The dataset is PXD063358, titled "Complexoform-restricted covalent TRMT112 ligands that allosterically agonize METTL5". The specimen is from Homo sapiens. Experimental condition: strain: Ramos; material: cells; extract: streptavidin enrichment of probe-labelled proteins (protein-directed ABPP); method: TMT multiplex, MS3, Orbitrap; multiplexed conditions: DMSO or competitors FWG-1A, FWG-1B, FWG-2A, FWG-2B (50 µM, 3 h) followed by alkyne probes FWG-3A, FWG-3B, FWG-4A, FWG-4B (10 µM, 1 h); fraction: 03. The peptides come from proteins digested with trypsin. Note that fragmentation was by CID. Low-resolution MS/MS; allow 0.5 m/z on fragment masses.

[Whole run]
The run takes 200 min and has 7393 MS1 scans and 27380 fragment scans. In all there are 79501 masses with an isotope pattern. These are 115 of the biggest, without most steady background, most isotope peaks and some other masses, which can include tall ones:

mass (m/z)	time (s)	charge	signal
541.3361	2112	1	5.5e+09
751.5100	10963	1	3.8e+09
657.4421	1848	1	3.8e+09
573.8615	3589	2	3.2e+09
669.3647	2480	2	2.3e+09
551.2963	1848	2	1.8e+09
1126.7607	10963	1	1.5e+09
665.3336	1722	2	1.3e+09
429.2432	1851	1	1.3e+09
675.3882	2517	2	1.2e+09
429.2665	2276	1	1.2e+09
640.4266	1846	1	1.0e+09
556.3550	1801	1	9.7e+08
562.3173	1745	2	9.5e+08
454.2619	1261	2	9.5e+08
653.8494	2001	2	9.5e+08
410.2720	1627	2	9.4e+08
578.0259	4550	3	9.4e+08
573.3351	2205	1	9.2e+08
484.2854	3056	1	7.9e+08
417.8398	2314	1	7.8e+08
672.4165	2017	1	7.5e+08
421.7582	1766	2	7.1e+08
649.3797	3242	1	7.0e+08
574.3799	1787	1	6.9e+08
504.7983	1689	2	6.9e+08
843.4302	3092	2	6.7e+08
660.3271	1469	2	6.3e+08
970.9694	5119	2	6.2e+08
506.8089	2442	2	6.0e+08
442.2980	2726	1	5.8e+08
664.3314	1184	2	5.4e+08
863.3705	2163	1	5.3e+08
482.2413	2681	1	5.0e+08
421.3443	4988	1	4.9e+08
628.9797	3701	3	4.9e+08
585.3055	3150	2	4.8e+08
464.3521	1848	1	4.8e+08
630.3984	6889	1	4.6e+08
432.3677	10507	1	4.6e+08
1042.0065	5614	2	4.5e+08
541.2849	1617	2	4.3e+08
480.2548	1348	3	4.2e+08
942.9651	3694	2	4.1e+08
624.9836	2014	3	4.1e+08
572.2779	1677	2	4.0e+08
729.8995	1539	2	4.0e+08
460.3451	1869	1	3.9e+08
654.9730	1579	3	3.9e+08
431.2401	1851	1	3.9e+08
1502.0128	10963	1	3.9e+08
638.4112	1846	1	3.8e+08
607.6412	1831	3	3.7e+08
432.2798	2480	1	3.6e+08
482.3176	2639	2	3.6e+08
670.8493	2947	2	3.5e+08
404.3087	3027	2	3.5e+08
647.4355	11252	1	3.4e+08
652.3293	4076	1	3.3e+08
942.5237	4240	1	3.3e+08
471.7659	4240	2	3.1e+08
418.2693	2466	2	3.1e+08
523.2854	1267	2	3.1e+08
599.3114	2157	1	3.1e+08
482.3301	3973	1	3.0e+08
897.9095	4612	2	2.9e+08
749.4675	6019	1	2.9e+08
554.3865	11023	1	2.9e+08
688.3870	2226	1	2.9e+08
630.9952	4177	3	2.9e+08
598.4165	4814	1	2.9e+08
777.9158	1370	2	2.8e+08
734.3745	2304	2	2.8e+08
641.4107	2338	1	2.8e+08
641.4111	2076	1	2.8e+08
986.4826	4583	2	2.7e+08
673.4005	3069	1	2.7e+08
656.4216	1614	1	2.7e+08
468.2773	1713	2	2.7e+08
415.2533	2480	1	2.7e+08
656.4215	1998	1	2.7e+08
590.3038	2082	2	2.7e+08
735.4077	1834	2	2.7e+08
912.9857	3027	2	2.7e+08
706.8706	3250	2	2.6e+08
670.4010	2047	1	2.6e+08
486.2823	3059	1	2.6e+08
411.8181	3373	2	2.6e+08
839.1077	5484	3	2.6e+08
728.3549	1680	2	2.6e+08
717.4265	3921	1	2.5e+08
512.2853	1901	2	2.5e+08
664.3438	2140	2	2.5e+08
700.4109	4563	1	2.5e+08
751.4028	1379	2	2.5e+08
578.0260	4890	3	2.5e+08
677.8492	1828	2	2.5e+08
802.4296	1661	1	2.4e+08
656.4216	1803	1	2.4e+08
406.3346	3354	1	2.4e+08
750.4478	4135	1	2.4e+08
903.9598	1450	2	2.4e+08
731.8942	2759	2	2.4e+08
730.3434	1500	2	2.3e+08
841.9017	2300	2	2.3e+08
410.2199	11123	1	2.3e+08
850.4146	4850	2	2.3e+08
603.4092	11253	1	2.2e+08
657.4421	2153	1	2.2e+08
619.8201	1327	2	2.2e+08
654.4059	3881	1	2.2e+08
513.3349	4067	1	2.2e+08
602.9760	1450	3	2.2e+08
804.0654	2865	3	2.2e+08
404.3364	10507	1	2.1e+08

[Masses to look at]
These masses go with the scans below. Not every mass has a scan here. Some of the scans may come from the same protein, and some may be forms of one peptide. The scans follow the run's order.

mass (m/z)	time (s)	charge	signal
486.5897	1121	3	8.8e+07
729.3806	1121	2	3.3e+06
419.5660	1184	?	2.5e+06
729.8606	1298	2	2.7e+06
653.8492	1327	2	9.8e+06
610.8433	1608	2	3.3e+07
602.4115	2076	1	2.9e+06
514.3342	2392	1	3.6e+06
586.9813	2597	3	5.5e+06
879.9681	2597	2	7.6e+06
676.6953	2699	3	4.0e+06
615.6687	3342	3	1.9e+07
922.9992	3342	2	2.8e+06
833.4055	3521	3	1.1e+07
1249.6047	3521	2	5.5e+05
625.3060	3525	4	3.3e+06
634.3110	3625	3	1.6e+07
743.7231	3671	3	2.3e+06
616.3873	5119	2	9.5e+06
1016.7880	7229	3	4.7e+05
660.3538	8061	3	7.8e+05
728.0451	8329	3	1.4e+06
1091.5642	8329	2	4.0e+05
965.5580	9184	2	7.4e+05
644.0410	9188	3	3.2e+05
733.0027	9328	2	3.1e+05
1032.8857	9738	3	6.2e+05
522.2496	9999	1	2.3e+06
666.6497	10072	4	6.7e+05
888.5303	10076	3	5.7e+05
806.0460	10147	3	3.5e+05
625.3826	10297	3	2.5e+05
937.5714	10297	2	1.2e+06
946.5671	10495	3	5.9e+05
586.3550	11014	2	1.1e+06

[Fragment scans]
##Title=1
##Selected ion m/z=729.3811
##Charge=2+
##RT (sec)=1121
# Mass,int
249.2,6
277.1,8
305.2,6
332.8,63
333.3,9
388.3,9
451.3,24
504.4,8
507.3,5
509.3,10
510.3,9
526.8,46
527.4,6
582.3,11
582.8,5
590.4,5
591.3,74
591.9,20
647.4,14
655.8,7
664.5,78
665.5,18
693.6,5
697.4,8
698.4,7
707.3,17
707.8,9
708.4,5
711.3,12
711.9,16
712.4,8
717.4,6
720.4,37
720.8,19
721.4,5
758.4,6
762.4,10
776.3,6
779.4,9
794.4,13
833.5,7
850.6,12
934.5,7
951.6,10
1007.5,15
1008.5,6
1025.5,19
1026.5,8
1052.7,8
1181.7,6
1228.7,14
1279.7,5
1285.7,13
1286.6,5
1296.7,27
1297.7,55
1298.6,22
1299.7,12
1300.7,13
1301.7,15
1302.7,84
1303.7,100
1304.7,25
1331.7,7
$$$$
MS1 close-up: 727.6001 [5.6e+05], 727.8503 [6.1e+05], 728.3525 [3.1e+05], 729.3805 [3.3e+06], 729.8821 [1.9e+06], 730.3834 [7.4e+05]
What each peak is: {"y3": 664.5, "y8++": 591.3, "y7++": 526.8, "precursor-H2O++": 720.4, "y1": 451.3, "y3 M+1": 665.5, "b9": 1007.5, "b7": 794.4, "y5": 850.6, "y6": 951.6, "y4-NH3": 762.4, "y4": 779.4, "b3-H2O": 388.3, "b2": 277.1, "y7": 1052.7, "b9++": 504.4, "y9++": 655.8, "y6-NH3": 934.5, "a2": 249.2, "b7-H2O": 776.3, "y8": 1181.7, "b9 M+1": 1008.5, "b4": 507.3}
Leading candidate: FEETTADGRK(tmtpro)
ID confidence: secure
From: Fatty acid-binding protein 5 (FABP5, Q01469)

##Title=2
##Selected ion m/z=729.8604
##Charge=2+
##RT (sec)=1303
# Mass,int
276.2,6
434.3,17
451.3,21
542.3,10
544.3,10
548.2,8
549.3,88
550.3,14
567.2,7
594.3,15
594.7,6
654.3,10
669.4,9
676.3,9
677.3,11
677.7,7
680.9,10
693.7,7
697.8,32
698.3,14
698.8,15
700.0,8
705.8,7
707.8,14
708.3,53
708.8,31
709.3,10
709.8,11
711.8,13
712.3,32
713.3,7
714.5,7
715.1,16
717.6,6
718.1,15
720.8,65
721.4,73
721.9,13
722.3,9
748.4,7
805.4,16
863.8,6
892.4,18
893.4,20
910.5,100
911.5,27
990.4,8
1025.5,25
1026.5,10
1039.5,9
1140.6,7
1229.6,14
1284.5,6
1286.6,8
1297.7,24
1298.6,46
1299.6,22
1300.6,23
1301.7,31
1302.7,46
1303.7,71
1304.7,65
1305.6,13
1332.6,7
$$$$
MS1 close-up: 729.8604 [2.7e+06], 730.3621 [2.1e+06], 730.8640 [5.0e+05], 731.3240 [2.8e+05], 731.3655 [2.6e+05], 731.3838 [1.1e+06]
What each peak is: {"y8": 910.5, "b2": 549.3, "precursor-H2O++": 720.8, "y8 M+1": 911.5, "y9": 1025.5, "b5": 892.4, "b1": 434.3, "b4": 805.4, "b3": 677.3, "y6": 654.3, "y9 M+1": 1026.5, "b6": 1039.5, "b7": 1140.6, "y5": 567.2, "b9": 1284.5}
Leading candidate: (tmtpro)-EDQQSFTGSR
ID confidence: secure
From: Linker for activation of T-cells family member 2 (LAT2, Q9GZY6)

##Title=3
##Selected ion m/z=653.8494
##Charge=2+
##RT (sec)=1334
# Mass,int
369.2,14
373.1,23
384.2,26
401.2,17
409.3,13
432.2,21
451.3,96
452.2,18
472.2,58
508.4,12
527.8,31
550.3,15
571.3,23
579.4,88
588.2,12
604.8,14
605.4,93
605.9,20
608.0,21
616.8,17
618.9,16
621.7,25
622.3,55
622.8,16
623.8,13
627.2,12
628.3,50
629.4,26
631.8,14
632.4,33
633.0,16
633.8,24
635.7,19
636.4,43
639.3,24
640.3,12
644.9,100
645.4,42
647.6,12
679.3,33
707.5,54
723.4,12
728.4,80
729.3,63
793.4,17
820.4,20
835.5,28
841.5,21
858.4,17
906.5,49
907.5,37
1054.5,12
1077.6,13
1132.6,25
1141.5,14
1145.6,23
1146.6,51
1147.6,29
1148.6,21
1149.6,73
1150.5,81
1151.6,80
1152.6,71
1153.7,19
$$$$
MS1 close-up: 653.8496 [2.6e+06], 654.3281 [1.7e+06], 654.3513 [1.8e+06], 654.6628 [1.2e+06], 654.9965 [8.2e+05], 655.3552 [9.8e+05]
What each peak is: {"precursor-H2O++": 644.9, "y5": 628.3, "b6": 906.5, "b4": 679.3, "y5 M+1": 629.4, "y3-NH3": 384.2, "b8": 1132.6, "b5": 793.4, "y3": 401.2, "b3": 550.3}
Leading candidate: (tmtpro)-GTSENLPER
ID confidence: probable
From: Large neutral amino acids transporter small subunit 3 (SLC43A1, O75387)

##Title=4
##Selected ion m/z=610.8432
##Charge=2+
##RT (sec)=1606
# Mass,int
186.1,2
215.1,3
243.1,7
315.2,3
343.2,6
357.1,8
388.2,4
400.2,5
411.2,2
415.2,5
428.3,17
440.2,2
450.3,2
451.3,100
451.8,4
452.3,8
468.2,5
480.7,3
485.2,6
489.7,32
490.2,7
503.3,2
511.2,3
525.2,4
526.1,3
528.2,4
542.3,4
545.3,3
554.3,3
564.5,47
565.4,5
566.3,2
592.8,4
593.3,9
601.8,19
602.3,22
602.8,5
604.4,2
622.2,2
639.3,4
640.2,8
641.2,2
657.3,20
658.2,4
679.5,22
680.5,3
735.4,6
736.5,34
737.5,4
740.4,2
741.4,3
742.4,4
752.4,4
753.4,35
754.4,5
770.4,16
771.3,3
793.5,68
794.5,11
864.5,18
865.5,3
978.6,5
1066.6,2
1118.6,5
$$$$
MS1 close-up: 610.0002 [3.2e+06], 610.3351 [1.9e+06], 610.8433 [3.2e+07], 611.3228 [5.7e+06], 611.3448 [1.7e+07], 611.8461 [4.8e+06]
What each peak is: {"y1": 451.3, "y5": 793.5, "y2": 564.5, "b8-NH3": 753.4, "y4": 736.5, "y7++": 489.7, "y3": 679.5, "b7": 657.3, "precursor-H2O++": 601.8, "y6": 864.5, "b4": 428.3, "b8": 770.4, "y5 M+1": 794.5, "b3": 357.1, "b7-NH3": 640.2, "b2": 243.1, "b5": 485.2, "a4": 400.2, "y7": 978.6, "b5-NH3": 468.2, "b8-NH3 M+1": 754.4, "y2 M+1": 565.4, "b6": 542.3, "y4 M+1": 737.5, "b8-H2O": 752.4, "b6-NH3": 525.2, "b7-H2O": 639.3, "b7 M+1": 658.2, "y6 M+1": 865.5, "b8 M+1": 771.3, "y3 M+1": 680.5, "y8++": 554.3, "a2": 215.1, "b4-NH3": 411.2, "b7-NH3 M+1": 641.2}
Leading candidate: LENAGGDLK(tmtpro)
ID confidence: secure
From: GMP synthase [glutamine-hydrolyzing] (GMPS, P49915)

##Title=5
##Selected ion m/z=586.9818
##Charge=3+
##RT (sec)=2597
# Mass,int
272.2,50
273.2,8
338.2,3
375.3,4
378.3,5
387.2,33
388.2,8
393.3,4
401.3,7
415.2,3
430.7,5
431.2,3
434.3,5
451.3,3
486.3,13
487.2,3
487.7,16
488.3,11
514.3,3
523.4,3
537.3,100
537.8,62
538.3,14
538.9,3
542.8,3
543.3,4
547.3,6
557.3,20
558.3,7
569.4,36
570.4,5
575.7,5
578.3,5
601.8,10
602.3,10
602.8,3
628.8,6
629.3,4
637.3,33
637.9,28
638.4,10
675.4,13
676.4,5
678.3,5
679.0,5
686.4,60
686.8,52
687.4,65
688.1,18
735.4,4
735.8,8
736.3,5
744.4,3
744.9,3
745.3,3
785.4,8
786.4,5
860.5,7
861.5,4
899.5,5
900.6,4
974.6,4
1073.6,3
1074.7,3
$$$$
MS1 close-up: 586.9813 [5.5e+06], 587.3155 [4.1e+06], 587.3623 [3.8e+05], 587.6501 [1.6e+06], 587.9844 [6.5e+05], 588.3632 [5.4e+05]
What each peak is: {"b7++": 537.3, "y6": 686.4, "b10++": 686.8, "y2": 272.2, "y3": 387.2, "b9++": 637.3, "y5": 557.3, "b6++": 487.7, "y4": 486.3, "b3": 675.4, "b8++": 602.3, "y3 M+1": 388.2, "y7": 785.4, "b5": 860.5, "y5 M+1": 558.3, "b2": 547.3, "y8": 899.5, "b1": 434.3, "b3 M+1": 676.4, "y7++": 393.3, "y8 M+1": 900.6, "b6": 974.6, "b5 M+1": 861.5, "y4 M+1": 487.2, "b7": 1073.6, "y10++": 542.8, "b11++": 744.4, "y9++": 514.3}
Leading candidate: (tmtpro)-ELQGQNVEAVDPR
ID confidence: secure
From: Ankyrin repeat domain-containing protein 13A (ANKRD13A, Q8IZ07)

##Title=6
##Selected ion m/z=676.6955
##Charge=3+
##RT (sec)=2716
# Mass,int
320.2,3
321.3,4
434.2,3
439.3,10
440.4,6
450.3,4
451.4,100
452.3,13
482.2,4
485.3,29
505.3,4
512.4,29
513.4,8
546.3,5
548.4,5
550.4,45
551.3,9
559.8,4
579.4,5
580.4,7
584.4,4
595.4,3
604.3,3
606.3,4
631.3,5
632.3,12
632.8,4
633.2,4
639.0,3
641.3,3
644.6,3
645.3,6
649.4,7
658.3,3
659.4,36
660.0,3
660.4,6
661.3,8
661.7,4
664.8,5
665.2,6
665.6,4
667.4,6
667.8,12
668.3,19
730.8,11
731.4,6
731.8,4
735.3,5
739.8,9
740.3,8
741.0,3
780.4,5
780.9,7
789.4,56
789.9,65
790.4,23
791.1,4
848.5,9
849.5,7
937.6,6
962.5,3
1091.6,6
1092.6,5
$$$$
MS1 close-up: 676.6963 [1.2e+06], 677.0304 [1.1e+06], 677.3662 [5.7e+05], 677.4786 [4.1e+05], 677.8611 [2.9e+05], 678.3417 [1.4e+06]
What each peak is: {"y1": 451.4, "b12++": 789.4, "y2": 550.4, "y1 M+1": 452.3, "b9++": 632.3, "b11-H2O++": 730.8, "y2 M+1": 551.3, "b11++": 739.8, "b5": 848.5, "b7": 1091.6, "y6": 937.6, "b4": 735.3, "b7 M+1": 1092.6, "b2": 505.3, "b3": 606.3, "b6": 962.5}
Leading candidate: (tmtpro)-EATELNEDGSQVK(tmtpro)
ID confidence: secure
From: RCC1 domain-containing protein 1 (RCCD1, A6NED2)

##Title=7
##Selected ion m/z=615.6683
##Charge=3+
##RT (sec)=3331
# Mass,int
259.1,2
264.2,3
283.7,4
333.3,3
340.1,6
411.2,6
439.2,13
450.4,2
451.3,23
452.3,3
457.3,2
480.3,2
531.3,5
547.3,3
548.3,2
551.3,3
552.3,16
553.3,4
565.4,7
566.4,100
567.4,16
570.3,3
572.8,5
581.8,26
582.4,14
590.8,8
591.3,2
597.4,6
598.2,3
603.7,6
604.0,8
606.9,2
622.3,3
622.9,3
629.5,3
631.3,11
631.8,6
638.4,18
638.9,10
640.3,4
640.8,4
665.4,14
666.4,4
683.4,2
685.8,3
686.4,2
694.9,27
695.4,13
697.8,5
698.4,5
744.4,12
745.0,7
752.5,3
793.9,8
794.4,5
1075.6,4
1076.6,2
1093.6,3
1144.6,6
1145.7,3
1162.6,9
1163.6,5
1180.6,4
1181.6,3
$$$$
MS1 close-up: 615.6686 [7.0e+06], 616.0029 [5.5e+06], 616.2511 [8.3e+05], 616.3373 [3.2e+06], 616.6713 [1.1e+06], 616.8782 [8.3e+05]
What each peak is: {"y2": 566.4, "y10++": 694.9, "y8++ or b11-H2O++": 581.8, "y1": 451.3, "y9++": 638.4, "b5-H2O": 552.3, "y2 M+1": 567.4, "y3": 665.4, "b4-H2O": 439.2, "y11++": 744.4, "b12-H2O++": 631.3, "y8": 1162.6, "b11++": 590.8, "b3-H2O": 340.1, "b13++": 697.8, "y8 M+1": 1163.6, "y7++": 531.3, "b5-H2O M+1": 553.3, "y3 M+1": 666.4, "b11": 1180.6, "b10": 1093.6, "y1 M+1": 452.3, "b10++": 547.3, "y4": 752.5, "b11 M+1": 1181.6, "b5": 570.3, "b4": 457.3, "b6": 683.4, "b2": 259.1}
Leading candidate: EEVVLLTHGDSVDK(tmtpro)
ID confidence: secure
From: GMP synthase [glutamine-hydrolyzing] (GMPS, P49915)

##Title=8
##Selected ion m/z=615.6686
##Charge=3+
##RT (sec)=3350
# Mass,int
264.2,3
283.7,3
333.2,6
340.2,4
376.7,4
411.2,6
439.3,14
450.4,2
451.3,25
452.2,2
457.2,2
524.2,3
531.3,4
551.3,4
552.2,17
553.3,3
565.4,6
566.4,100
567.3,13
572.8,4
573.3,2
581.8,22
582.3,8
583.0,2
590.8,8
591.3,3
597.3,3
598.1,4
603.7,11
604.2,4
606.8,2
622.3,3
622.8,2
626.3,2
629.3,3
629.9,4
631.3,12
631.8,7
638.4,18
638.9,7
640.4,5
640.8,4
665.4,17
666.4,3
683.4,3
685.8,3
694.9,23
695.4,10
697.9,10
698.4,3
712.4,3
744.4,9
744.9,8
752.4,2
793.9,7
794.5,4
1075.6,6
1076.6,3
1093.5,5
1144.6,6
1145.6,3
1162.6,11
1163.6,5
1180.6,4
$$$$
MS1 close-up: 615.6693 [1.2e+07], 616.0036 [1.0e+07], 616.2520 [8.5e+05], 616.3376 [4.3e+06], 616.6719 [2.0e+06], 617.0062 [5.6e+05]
The same precursor as scan 7 and at about the same time. The peaks in common include that scan's y2, y3, y4, y7++, y8, y9++, y10++ and y11++.
What each peak is: {"y2": 566.4, "y1": 451.3, "y10++": 694.9, "y8++ or b11-H2O++": 581.8, "y9++": 638.4, "y3": 665.4, "b5-H2O": 552.2, "b4-H2O": 439.3, "y2 M+1": 567.3, "b12-H2O++": 631.3, "y8": 1162.6, "b13++": 697.9, "y11++": 744.4, "b11++": 590.8, "y12++": 793.9, "b10": 1093.5, "y8 M+1": 1163.6, "b12++": 640.4, "b3-H2O": 340.2, "y7++": 531.3, "b11": 1180.6, "y3 M+1": 666.4, "b5-H2O M+1": 553.3, "b6": 683.4, "y1 M+1": 452.2, "y4": 752.4, "b4": 457.2}
Leading candidate: EEVVLLTHGDSVDK(tmtpro)
ID confidence: secure
From: GMP synthase [glutamine-hydrolyzing] (GMPS, P49915)

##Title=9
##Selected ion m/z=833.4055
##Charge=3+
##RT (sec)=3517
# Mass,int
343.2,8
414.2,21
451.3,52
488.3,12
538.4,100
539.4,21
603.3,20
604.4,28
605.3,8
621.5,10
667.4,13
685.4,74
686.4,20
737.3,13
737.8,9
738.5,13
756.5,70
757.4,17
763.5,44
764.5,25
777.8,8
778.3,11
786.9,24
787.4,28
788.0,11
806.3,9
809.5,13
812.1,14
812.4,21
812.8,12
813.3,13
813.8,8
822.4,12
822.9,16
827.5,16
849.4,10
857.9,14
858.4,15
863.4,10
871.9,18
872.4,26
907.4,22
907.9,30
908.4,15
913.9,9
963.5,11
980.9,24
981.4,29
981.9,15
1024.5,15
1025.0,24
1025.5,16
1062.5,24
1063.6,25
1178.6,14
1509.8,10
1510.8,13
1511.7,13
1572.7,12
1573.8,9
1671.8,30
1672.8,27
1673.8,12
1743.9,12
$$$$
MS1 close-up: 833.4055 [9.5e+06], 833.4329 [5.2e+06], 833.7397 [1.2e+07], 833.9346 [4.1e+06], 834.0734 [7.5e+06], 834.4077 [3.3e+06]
What each peak is: {"y2": 538.4, "y3": 685.4, "y4": 756.5, "y1": 451.3, "b16": 1671.8, "b16 M+1": 1672.8, "b19++": 980.9, "b15++": 786.9, "b18++": 907.4, "y2 M+1": 539.4, "y5++": 414.2, "y3 M+1": 686.4, "b17++": 871.9, "y4 M+1": 757.4, "y5": 827.5, "b20++": 1024.5, "y3-H2O": 667.4, "y4-H2O": 738.5, "y5-H2O": 809.5, "b15": 1572.7, "y15++": 963.5, "y13++": 849.4, "y9++": 621.5, "b15 M+1": 1573.8, "y14++": 913.9, "y3++": 343.2}
Leading candidate: VTGEADVEFATHEDAVAAM(ox)SK(tmtpro)
ID confidence: secure
From: Heterogeneous nuclear ribonucleoprotein H (HNRNPH1, P31943)

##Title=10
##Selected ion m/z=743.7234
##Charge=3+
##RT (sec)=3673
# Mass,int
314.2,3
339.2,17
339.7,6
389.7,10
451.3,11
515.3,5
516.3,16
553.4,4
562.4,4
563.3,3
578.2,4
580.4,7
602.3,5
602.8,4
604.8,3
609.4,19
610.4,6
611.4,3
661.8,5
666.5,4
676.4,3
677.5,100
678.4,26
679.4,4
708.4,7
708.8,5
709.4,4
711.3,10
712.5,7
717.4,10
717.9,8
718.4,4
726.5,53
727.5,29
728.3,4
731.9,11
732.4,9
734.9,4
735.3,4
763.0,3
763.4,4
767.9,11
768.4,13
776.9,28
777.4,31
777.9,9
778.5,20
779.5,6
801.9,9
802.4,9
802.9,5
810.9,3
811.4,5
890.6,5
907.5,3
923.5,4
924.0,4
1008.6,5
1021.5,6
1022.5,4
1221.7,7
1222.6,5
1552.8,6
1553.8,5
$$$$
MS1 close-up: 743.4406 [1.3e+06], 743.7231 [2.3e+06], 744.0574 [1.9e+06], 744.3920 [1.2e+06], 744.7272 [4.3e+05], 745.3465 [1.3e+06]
What each peak is: {"y3": 677.5, "b14++": 726.5, "b15++": 777.4, "y4": 778.5, "b6": 609.4, "y3++": 339.2, "y1": 451.3, "b15-H2O++": 767.9, "y4++": 389.7, "b14-H2O++": 717.4, "y12-H2O++": 801.9, "b12": 1221.7, "y2": 580.4, "b10": 1021.5, "b15": 1552.8, "y4 M+1": 779.5, "b6 M+1": 610.4, "b12-H2O++": 602.3, "b12 M+1": 1222.6, "b13++": 661.8, "y6": 1008.6, "b15 M+1": 1553.8, "y15-H2O++": 923.5, "b10 M+1": 1022.5, "y8++": 604.8, "y12++": 810.9, "y5": 907.5}
Leading candidate: DHLSGVPTDVTVTETPEK(tmtpro)
ID confidence: probable
From: Mitochondrial nucleoid-associated protein 1 (MTNAP1, Q9BSJ5)

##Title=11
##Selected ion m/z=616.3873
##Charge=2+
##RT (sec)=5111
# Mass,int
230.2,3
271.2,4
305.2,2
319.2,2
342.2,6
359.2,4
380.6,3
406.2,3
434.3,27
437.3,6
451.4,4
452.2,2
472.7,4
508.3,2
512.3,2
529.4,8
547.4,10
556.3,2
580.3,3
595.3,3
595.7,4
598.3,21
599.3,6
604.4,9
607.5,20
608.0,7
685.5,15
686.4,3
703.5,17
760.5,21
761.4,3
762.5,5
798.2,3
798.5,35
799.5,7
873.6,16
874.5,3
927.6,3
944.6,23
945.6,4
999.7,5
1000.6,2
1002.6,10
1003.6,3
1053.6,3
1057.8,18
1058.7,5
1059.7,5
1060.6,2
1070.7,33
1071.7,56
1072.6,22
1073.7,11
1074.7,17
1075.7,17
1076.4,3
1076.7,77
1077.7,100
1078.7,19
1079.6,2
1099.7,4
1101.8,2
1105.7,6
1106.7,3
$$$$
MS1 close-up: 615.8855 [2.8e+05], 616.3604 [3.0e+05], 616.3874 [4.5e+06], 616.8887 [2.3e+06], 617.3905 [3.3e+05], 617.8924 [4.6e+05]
What each peak is: {"y8": 798.5, "b1": 434.3, "b7": 944.6, "b5": 760.5, "precursor-H2O++": 607.5, "b8": 1057.8, "b4": 703.5, "b6": 873.6, "y7": 685.5, "b2": 547.4, "b3": 604.4, "y8 M+1": 799.5, "y3-NH3": 342.2, "b8 M+1": 1058.7, "y2-NH3": 271.2, "y3": 359.2, "b7 M+1": 945.6, "a1": 406.2, "b5 M+1": 761.4, "y7 M+1": 686.4, "b6 M+1": 874.5, "y5-NH3": 512.3}
Leading candidate: (tmtpro)-ELGVGIALR
ID confidence: secure
From: Fatty acid-binding protein 5 (FABP5, Q01469)

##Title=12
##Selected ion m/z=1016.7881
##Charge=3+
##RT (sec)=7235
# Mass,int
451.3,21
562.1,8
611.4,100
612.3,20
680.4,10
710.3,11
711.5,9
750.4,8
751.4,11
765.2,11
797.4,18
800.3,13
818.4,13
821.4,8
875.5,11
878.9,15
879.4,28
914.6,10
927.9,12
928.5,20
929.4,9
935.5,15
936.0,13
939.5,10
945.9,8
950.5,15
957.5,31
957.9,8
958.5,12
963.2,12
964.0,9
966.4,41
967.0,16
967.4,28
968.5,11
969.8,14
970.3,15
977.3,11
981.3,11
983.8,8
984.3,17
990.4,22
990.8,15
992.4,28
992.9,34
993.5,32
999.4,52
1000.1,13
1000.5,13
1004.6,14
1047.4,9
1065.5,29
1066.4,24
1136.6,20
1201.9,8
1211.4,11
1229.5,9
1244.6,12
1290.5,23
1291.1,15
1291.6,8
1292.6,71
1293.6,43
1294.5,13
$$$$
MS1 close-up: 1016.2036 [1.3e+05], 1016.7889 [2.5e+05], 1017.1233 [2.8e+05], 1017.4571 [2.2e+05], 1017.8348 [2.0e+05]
What each peak is: {"y2": 611.4, "b10": 1292.6, "b10 M+1": 1293.6, "b7": 966.4, "y14++": 992.9, "y5": 957.5, "b8": 1065.5, "b8 M+1": 1066.4, "y1": 451.3, "y2 M+1": 612.3, "y4": 797.4, "y13++": 935.5, "y12++": 878.9, "y3": 710.3, "b14++": 875.5, "y5-H2O": 939.5, "b8-H2O": 1047.4, "b4": 562.1, "y11++": 821.4}
Leading candidate: (ac)-M(ox)NEEEQFVNIDLNDDNIC(cam)SVC(cam)K(tmtpro)
ID confidence: secure
From: Protein EURL homolog (EURL, Q9NYK6)

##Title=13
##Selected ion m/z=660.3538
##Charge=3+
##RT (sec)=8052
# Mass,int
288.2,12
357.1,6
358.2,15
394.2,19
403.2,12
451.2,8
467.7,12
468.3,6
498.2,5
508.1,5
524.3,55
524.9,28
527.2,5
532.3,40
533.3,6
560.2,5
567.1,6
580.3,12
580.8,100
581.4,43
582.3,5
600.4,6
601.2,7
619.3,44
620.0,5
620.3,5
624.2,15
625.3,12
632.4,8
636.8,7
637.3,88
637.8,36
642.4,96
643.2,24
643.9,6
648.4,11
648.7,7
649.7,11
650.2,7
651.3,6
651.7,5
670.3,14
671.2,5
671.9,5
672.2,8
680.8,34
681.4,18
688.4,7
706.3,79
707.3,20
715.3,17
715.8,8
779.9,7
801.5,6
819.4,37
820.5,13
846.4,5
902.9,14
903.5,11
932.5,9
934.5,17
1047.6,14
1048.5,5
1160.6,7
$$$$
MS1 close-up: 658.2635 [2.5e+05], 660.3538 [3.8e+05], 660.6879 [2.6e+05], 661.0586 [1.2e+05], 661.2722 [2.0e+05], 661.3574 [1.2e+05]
What each peak is: {"b7++": 580.8, "b8++": 637.3, "y6": 706.3, "b6++": 524.3, "y5": 619.3, "y4": 532.3, "y7": 819.4, "b9++": 680.8, "y6 M+1": 707.3, "b10-H2O++": 715.3, "b5": 934.5, "b13++": 902.9, "b6": 1047.6, "y7 M+1": 820.5, "b5++": 467.7, "y2": 288.2, "y3": 403.2, "a3": 648.4, "y8": 932.5, "y6-H2O": 688.4, "b11-H2O++": 779.9, "b7": 1160.6, "y5-H2O": 601.2, "y4 M+1": 533.3, "b6 M+1": 1048.5, "b12++": 846.4, "b9-H2O++": 671.9}
Leading candidate: (tmtpro)-ELEEELLLSSEDLR
ID confidence: secure
From: Breast cancer anti-estrogen resistance protein 3 (BCAR3, O75815)

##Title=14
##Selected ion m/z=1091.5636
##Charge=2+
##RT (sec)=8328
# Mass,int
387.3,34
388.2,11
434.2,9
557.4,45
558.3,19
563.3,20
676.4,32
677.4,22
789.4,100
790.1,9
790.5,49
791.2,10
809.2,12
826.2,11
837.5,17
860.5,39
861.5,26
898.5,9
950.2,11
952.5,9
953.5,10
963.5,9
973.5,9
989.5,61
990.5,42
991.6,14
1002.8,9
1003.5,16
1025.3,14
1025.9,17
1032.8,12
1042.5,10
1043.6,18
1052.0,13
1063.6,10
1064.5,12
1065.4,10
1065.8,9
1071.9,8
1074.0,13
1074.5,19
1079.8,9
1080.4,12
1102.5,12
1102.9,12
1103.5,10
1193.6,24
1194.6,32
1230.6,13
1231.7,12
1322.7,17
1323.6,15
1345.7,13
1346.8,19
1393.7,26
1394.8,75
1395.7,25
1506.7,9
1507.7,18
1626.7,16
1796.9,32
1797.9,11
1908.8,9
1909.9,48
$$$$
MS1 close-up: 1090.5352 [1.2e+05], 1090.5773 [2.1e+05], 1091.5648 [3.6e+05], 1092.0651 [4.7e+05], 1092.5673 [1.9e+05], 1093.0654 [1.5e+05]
What each peak is: {"b4": 789.4, "b6": 989.5, "y5": 557.4, "b6 M+1": 990.5, "b5": 860.5, "y3": 387.3, "b3": 676.4, "b5 M+1": 861.5, "y12": 1393.7, "y10": 1193.6, "b2": 563.3, "y5 M+1": 558.3, "y11": 1322.7, "y7": 837.5, "y11 M+1": 1323.6, "b8": 1230.6, "b9": 1345.7, "y9": 1080.4, "b8 M+1": 1231.7, "y3 M+1": 388.2, "y8": 952.5, "b14": 1908.8, "b1": 434.2, "y13": 1506.7}
Leading candidate: (tmtpro)-EELIAELQDC(triox)EGLIVR
ID confidence: probable
From: D-3-phosphoglycerate dehydrogenase (PHGDH, O43175)

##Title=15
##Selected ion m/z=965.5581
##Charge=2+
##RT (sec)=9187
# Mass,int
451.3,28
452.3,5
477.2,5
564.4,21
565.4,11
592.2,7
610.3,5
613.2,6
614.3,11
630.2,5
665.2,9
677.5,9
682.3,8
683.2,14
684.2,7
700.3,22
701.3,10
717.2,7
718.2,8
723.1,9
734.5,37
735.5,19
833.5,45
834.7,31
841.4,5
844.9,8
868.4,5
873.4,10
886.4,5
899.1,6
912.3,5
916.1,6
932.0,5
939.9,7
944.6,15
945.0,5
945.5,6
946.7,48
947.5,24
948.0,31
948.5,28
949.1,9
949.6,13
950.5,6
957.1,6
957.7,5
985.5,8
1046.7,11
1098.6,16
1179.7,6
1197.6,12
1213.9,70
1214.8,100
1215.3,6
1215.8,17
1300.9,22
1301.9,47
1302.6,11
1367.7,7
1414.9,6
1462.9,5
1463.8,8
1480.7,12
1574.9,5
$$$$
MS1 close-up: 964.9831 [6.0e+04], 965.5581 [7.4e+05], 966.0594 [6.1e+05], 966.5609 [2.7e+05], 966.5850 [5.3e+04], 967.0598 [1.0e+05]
What each peak is: {"y9": 1213.9, "y6": 946.7, "y5": 833.5, "y4": 734.5, "y5 M+1": 834.7, "y1": 451.3, "y6 M+1": 947.5, "y10": 1300.9, "b7-NH3": 700.3, "y2": 564.4, "y4 M+1": 735.5, "b7-NH3 M+1": 701.3, "y3": 677.5, "b7": 717.2, "b12-NH3": 1179.7, "b6-NH3": 613.2, "b6": 630.2, "y1 M+1": 452.3, "b15-NH3": 1462.9, "b9-NH3": 868.4}
Leading candidate: NAGNC(cam)LSPAVIVGLLK(tmtpro)
ID confidence: secure
From: D-3-phosphoglycerate dehydrogenase (PHGDH, O43175)

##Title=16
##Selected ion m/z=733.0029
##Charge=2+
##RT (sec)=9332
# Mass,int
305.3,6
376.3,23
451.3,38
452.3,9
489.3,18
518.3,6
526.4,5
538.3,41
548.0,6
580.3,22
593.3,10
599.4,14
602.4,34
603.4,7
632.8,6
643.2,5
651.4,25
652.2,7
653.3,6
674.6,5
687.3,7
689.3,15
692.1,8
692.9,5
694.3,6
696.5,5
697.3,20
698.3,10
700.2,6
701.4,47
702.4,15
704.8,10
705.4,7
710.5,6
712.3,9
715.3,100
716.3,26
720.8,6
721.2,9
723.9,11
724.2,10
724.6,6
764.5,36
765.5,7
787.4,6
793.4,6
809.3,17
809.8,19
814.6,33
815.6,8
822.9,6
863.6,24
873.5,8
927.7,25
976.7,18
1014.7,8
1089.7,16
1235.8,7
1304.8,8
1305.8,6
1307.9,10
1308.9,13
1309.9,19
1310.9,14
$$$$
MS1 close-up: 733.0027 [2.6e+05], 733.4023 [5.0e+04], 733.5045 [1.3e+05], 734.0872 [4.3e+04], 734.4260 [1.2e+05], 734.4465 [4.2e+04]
What each peak is: {"b4": 701.4, "y2": 538.3, "y1": 451.3, "y4": 764.5, "b3": 602.4, "b5": 814.6, "y3": 651.4, "b6": 927.7, "y5": 863.6, "b1": 376.3, "y6": 976.7, "b2": 489.3, "y7": 1089.7, "b4 M+1": 702.4, "precursor-H2O++": 723.9, "y1 M+1": 452.3, "b7": 1014.7, "b5 M+1": 815.6, "y4 M+1": 765.5, "y3 M+1": 652.2, "b3 M+1": 603.4}
Leading candidate: (tmtpro)-AILVLLSK(tmtpro)
ID confidence: secure
From: MHC class II regulatory factor RFX1 (RFX1, P22670)

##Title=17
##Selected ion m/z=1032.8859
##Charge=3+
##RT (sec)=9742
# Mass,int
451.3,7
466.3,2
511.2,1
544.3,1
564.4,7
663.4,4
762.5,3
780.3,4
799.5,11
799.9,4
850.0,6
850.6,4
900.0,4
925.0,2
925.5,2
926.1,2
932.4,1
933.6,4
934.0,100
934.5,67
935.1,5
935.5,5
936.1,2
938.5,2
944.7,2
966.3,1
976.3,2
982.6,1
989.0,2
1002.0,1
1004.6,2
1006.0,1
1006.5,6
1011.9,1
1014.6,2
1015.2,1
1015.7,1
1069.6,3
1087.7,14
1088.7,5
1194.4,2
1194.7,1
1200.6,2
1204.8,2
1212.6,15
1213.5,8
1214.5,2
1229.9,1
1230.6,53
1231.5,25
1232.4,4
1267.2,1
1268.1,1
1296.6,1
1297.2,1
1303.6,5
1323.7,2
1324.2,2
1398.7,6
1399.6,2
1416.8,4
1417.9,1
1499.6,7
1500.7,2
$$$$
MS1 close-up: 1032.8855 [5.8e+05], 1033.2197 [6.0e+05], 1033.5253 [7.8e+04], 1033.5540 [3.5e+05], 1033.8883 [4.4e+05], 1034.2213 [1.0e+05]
What each peak is: {"y15++": 934.0, "b11": 1230.6, "b11 M+1": 1231.5, "b11-H2O": 1212.6, "y7": 1087.7, "b11-H2O M+1": 1213.5, "b14": 1499.6, "y2": 564.4, "y1": 451.3, "y13++": 850.0, "b13": 1398.7, "y7 M+1": 1088.7, "y3": 663.4, "y4": 762.5, "b13 M+1": 1399.6}
Leading candidate: TFITSDFM(ox)TGIPATPGNEIPVEVVLK(tmtpro)
ID confidence: probable
From: GMP synthase [glutamine-hydrolyzing] (GMPS, P49915)

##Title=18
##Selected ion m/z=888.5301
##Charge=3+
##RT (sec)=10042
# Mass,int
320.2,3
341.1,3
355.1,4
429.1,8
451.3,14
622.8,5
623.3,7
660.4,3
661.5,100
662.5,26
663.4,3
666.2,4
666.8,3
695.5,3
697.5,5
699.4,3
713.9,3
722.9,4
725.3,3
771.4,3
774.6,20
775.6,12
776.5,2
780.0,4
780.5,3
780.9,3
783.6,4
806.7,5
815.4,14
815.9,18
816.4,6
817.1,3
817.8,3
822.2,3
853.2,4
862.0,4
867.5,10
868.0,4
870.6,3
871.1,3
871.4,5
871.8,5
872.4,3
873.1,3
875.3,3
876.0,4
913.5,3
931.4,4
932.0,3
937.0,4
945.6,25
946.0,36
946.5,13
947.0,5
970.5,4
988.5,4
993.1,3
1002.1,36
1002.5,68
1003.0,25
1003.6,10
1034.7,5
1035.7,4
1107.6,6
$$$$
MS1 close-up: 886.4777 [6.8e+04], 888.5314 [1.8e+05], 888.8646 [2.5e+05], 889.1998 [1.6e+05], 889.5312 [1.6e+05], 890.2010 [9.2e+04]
What each peak is: {"y3": 661.5, "b15++": 1002.5, "y3 M+1": 662.5, "b14++": 945.6, "y4": 774.6, "b12++": 815.9, "y1": 451.3, "y4 M+1": 775.6, "b7": 1107.6, "y6": 1034.7, "b10++": 722.9, "b11++": 780.0}
Leading candidate: (tmtpro)-LM(ox)QITSLHSLNAFLLPIK(tmtpro)
ID confidence: secure
From: GMP synthase [glutamine-hydrolyzing] (GMPS, P49915)

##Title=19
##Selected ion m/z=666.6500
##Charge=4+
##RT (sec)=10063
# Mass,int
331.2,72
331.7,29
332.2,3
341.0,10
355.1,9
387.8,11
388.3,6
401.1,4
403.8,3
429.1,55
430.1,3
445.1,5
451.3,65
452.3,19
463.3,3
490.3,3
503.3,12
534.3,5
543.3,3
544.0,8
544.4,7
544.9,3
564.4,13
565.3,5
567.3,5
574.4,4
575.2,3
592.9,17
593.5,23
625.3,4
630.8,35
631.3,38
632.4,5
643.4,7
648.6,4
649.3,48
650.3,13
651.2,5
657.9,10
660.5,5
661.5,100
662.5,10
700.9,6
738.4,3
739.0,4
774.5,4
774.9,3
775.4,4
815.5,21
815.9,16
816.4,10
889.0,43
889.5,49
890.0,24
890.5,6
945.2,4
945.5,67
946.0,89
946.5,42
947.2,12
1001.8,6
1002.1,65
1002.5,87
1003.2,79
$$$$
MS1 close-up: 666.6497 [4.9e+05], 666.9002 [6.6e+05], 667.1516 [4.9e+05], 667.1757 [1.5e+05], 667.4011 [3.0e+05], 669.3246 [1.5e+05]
Same neutral mass as scan 18, in a different charge state and at about the same time. Shared peaks include that scan's b12++, b14++, b15++, y1, y3 and y4.
What each peak is: {"y3": 661.5, "b14++": 946.0, "b15++": 1002.5, "y3++": 331.2, "y1": 451.3, "b13++": 889.0, "b12++": 815.5, "y1 M+1": 452.3, "y2": 564.4, "y4++": 387.8, "y3-H2O": 643.4, "y4": 774.5}
Leading candidate: (tmtpro)-LM(ox)QITSLHSLNAFLLPIK(tmtpro)
ID confidence: probable
From: GMP synthase [glutamine-hydrolyzing] (GMPS, P49915)

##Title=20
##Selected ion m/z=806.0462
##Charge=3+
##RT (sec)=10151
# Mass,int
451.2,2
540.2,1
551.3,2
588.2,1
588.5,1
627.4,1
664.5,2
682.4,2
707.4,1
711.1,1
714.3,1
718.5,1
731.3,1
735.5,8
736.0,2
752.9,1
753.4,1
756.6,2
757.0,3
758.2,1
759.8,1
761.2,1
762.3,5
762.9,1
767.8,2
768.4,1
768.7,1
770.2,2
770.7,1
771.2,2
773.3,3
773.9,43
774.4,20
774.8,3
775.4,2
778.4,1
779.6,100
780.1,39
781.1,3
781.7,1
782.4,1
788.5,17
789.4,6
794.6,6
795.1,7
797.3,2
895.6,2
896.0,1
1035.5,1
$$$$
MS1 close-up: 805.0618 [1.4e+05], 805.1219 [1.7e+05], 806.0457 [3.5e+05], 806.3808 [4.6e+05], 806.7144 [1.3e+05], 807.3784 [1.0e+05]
What each peak is: no assignments
Leading candidate: no peptide assigned

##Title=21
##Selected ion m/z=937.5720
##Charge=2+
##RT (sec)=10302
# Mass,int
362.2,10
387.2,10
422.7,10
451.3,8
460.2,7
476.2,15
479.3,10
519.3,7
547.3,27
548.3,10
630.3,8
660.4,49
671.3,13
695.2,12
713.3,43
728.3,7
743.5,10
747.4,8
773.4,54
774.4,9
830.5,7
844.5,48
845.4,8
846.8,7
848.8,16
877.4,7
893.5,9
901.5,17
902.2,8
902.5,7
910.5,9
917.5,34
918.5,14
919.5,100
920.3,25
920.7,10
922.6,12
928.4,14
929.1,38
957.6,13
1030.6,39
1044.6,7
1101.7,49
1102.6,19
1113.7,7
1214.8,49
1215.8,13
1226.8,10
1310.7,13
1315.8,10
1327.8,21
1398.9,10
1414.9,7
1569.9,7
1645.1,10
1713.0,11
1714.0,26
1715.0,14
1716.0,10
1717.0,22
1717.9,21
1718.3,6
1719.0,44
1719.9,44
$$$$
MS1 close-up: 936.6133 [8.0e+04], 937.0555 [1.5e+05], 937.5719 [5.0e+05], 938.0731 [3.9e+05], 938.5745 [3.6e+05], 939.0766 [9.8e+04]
What each peak is: {"b5": 773.4, "b4": 660.4, "y11": 1101.7, "y12": 1214.8, "b6": 844.5, "y10": 1030.6, "y9": 917.5, "b3": 547.3, "y13": 1327.8, "y11 M+1": 1102.6, "b2": 476.2, "y9 M+1": 918.5, "precursor-H2O++": 928.4, "y12 M+1": 1215.8, "b7": 957.6, "b3 M+1": 548.3, "b11": 1315.8, "b10-H2O": 1226.8, "b1": 362.2, "y7": 743.5, "y14": 1398.9, "b5 M+1": 774.4, "b6 M+1": 845.4, "y6": 630.3, "a3": 519.3, "b12": 1414.9, "b8": 1044.6, "y4": 460.2, "y8": 830.5, "b9-H2O": 1113.7}
Leading candidate: (tmtpro)-GNALLALSSLAVVVSR
ID confidence: secure
From: Focadhesin (FOCAD, Q5VW36)

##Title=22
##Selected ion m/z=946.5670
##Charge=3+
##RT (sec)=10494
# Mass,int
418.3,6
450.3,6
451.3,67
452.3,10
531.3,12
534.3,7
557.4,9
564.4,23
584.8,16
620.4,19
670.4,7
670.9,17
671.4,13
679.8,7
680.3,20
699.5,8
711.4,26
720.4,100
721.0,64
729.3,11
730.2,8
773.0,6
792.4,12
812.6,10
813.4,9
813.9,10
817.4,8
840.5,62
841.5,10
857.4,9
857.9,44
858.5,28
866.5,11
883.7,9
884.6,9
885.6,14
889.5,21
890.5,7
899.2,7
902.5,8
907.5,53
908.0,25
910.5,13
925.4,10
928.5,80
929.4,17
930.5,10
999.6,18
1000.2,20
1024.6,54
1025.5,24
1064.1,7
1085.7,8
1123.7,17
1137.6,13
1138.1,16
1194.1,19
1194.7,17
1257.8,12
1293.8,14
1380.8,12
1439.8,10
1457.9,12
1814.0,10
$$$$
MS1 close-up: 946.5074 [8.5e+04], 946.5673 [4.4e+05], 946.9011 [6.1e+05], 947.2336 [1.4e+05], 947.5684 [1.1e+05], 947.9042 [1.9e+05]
What each peak is: {"b12-H2O++": 720.4, "y1": 451.3, "y4": 840.5, "y6": 1024.6, "b16++": 907.5, "b15++": 857.9, "y3": 711.4, "y6 M+1": 1025.5, "y2": 564.4, "b11++": 680.3, "b21++": 1194.1, "b18++": 999.6, "y7": 1123.7, "b20++": 1138.1, "y9": 1293.8, "b10": 1257.8, "b14-H2O++": 792.4, "b12": 1457.9, "y10": 1380.8, "b2": 531.3, "b12++": 729.3, "y4 M+1": 841.5, "b16": 1814.0, "b12-H2O": 1439.8, "b5": 812.6, "y1 M+1": 452.3, "b6": 883.7, "b8": 1085.7, "b4": 699.5, "y13-H2O++": 817.4, "b19++": 1064.1, "b13++": 773.0, "b1": 418.3}
Leading candidate: (tmtpro)-IIPAIATTTATVSGLVALEM(ox)IK(tmtpro)
ID confidence: secure
From: Ubiquitin-like modifier-activating enzyme 6 (UBA6, A0AVT1)

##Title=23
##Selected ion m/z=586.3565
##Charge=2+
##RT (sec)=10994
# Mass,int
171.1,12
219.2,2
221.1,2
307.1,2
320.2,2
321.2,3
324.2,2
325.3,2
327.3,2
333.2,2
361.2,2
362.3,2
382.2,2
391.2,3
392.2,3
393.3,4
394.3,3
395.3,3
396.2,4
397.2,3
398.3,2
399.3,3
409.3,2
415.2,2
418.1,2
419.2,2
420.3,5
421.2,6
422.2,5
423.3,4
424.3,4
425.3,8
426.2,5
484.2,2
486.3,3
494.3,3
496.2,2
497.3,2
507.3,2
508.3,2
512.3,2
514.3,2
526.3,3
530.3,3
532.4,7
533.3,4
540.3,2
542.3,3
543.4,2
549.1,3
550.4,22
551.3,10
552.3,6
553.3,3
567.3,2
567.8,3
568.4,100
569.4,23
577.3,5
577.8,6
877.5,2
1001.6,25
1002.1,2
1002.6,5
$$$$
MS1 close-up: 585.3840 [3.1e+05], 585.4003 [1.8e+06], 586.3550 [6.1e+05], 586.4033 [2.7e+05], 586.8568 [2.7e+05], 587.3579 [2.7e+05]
What each peak is: no assignments
Leading candidate: not identified

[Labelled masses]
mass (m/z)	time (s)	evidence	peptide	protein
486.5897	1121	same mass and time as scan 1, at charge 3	FEETTADGRK(tmtpro)	FABP5
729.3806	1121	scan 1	FEETTADGRK(tmtpro)	FABP5
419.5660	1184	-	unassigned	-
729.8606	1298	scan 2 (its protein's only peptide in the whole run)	(tmtpro)-EDQQSFTGSR	LAT2 (rests on one peptide)
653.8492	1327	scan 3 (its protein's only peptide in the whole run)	(tmtpro)-GTSENLPER	SLC43A1 (rests on one peptide)
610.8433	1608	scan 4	LENAGGDLK(tmtpro)	GMPS
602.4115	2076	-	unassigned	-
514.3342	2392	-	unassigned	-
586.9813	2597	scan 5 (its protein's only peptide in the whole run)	(tmtpro)-ELQGQNVEAVDPR	ANKRD13A (rests on one peptide)
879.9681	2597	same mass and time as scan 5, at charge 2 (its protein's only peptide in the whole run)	(tmtpro)-ELQGQNVEAVDPR	ANKRD13A (rests on one peptide)
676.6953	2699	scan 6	(tmtpro)-EATELNEDGSQVK(tmtpro)	RCCD1
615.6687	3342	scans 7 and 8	EEVVLLTHGDSVDK(tmtpro)	GMPS
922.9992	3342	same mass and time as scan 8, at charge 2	EEVVLLTHGDSVDK(tmtpro)	GMPS
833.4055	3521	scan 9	VTGEADVEFATHEDAVAAM(ox)SK(tmtpro)	HNRNPH1
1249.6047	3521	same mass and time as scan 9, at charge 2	VTGEADVEFATHEDAVAAM(ox)SK(tmtpro)	HNRNPH1
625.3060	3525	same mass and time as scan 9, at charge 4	VTGEADVEFATHEDAVAAM(ox)SK(tmtpro)	HNRNPH1
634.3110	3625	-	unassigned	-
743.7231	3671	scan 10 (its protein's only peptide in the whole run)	DHLSGVPTDVTVTETPEK(tmtpro)	MTNAP1 (rests on one peptide)
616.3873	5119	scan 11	(tmtpro)-ELGVGIALR	FABP5
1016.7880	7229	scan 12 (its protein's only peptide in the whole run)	(ac)-M(ox)NEEEQFVNIDLNDDNIC(cam)SVC(cam)K(tmtpro)	EURL (rests on one peptide)
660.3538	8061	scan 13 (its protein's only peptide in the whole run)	(tmtpro)-ELEEELLLSSEDLR	BCAR3 (rests on one peptide)
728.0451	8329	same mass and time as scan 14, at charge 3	(tmtpro)-EELIAELQDC(triox)EGLIVR	PHGDH
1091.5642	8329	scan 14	(tmtpro)-EELIAELQDC(triox)EGLIVR	PHGDH
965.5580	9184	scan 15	NAGNC(cam)LSPAVIVGLLK(tmtpro)	PHGDH
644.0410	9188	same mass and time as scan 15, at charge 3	NAGNC(cam)LSPAVIVGLLK(tmtpro)	PHGDH
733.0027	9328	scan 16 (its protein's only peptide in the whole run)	(tmtpro)-AILVLLSK(tmtpro)	RFX1 (rests on one peptide)
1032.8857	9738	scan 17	TFITSDFM(ox)TGIPATPGNEIPVEVVLK(tmtpro)	GMPS
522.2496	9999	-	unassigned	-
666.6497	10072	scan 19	(tmtpro)-LM(ox)QITSLHSLNAFLLPIK(tmtpro)	GMPS
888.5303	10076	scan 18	(tmtpro)-LM(ox)QITSLHSLNAFLLPIK(tmtpro)	GMPS
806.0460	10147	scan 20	unassigned	-
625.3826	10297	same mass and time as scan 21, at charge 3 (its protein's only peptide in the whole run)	(tmtpro)-GNALLALSSLAVVVSR	FOCAD (rests on one peptide)
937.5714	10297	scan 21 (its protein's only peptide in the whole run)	(tmtpro)-GNALLALSSLAVVVSR	FOCAD (rests on one peptide)
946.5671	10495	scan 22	(tmtpro)-IIPAIATTTATVSGLVALEM(ox)IK(tmtpro)	UBA6
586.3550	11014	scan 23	unassigned	-

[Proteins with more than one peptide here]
- Scans 1 and 11: 2 peptides of Fatty acid-binding protein 5 (FABP5, Q01469). These scans cover residues 25-33 and 73-82 of its 135 residues.
- Scans 4, 7, 8, 17, 18 and 19: 4 peptides of GMP synthase [glutamine-hydrolyzing] (GMPS, P49915). These scans cover residues 10-18, 146-159, 498-515 and 639-664 of its 693 residues.
- Scans 14 and 15: 2 peptides of D-3-phosphoglycerate dehydrogenase (PHGDH, O43175). These scans cover residues 39-54 and 365-380 of its 533 residues.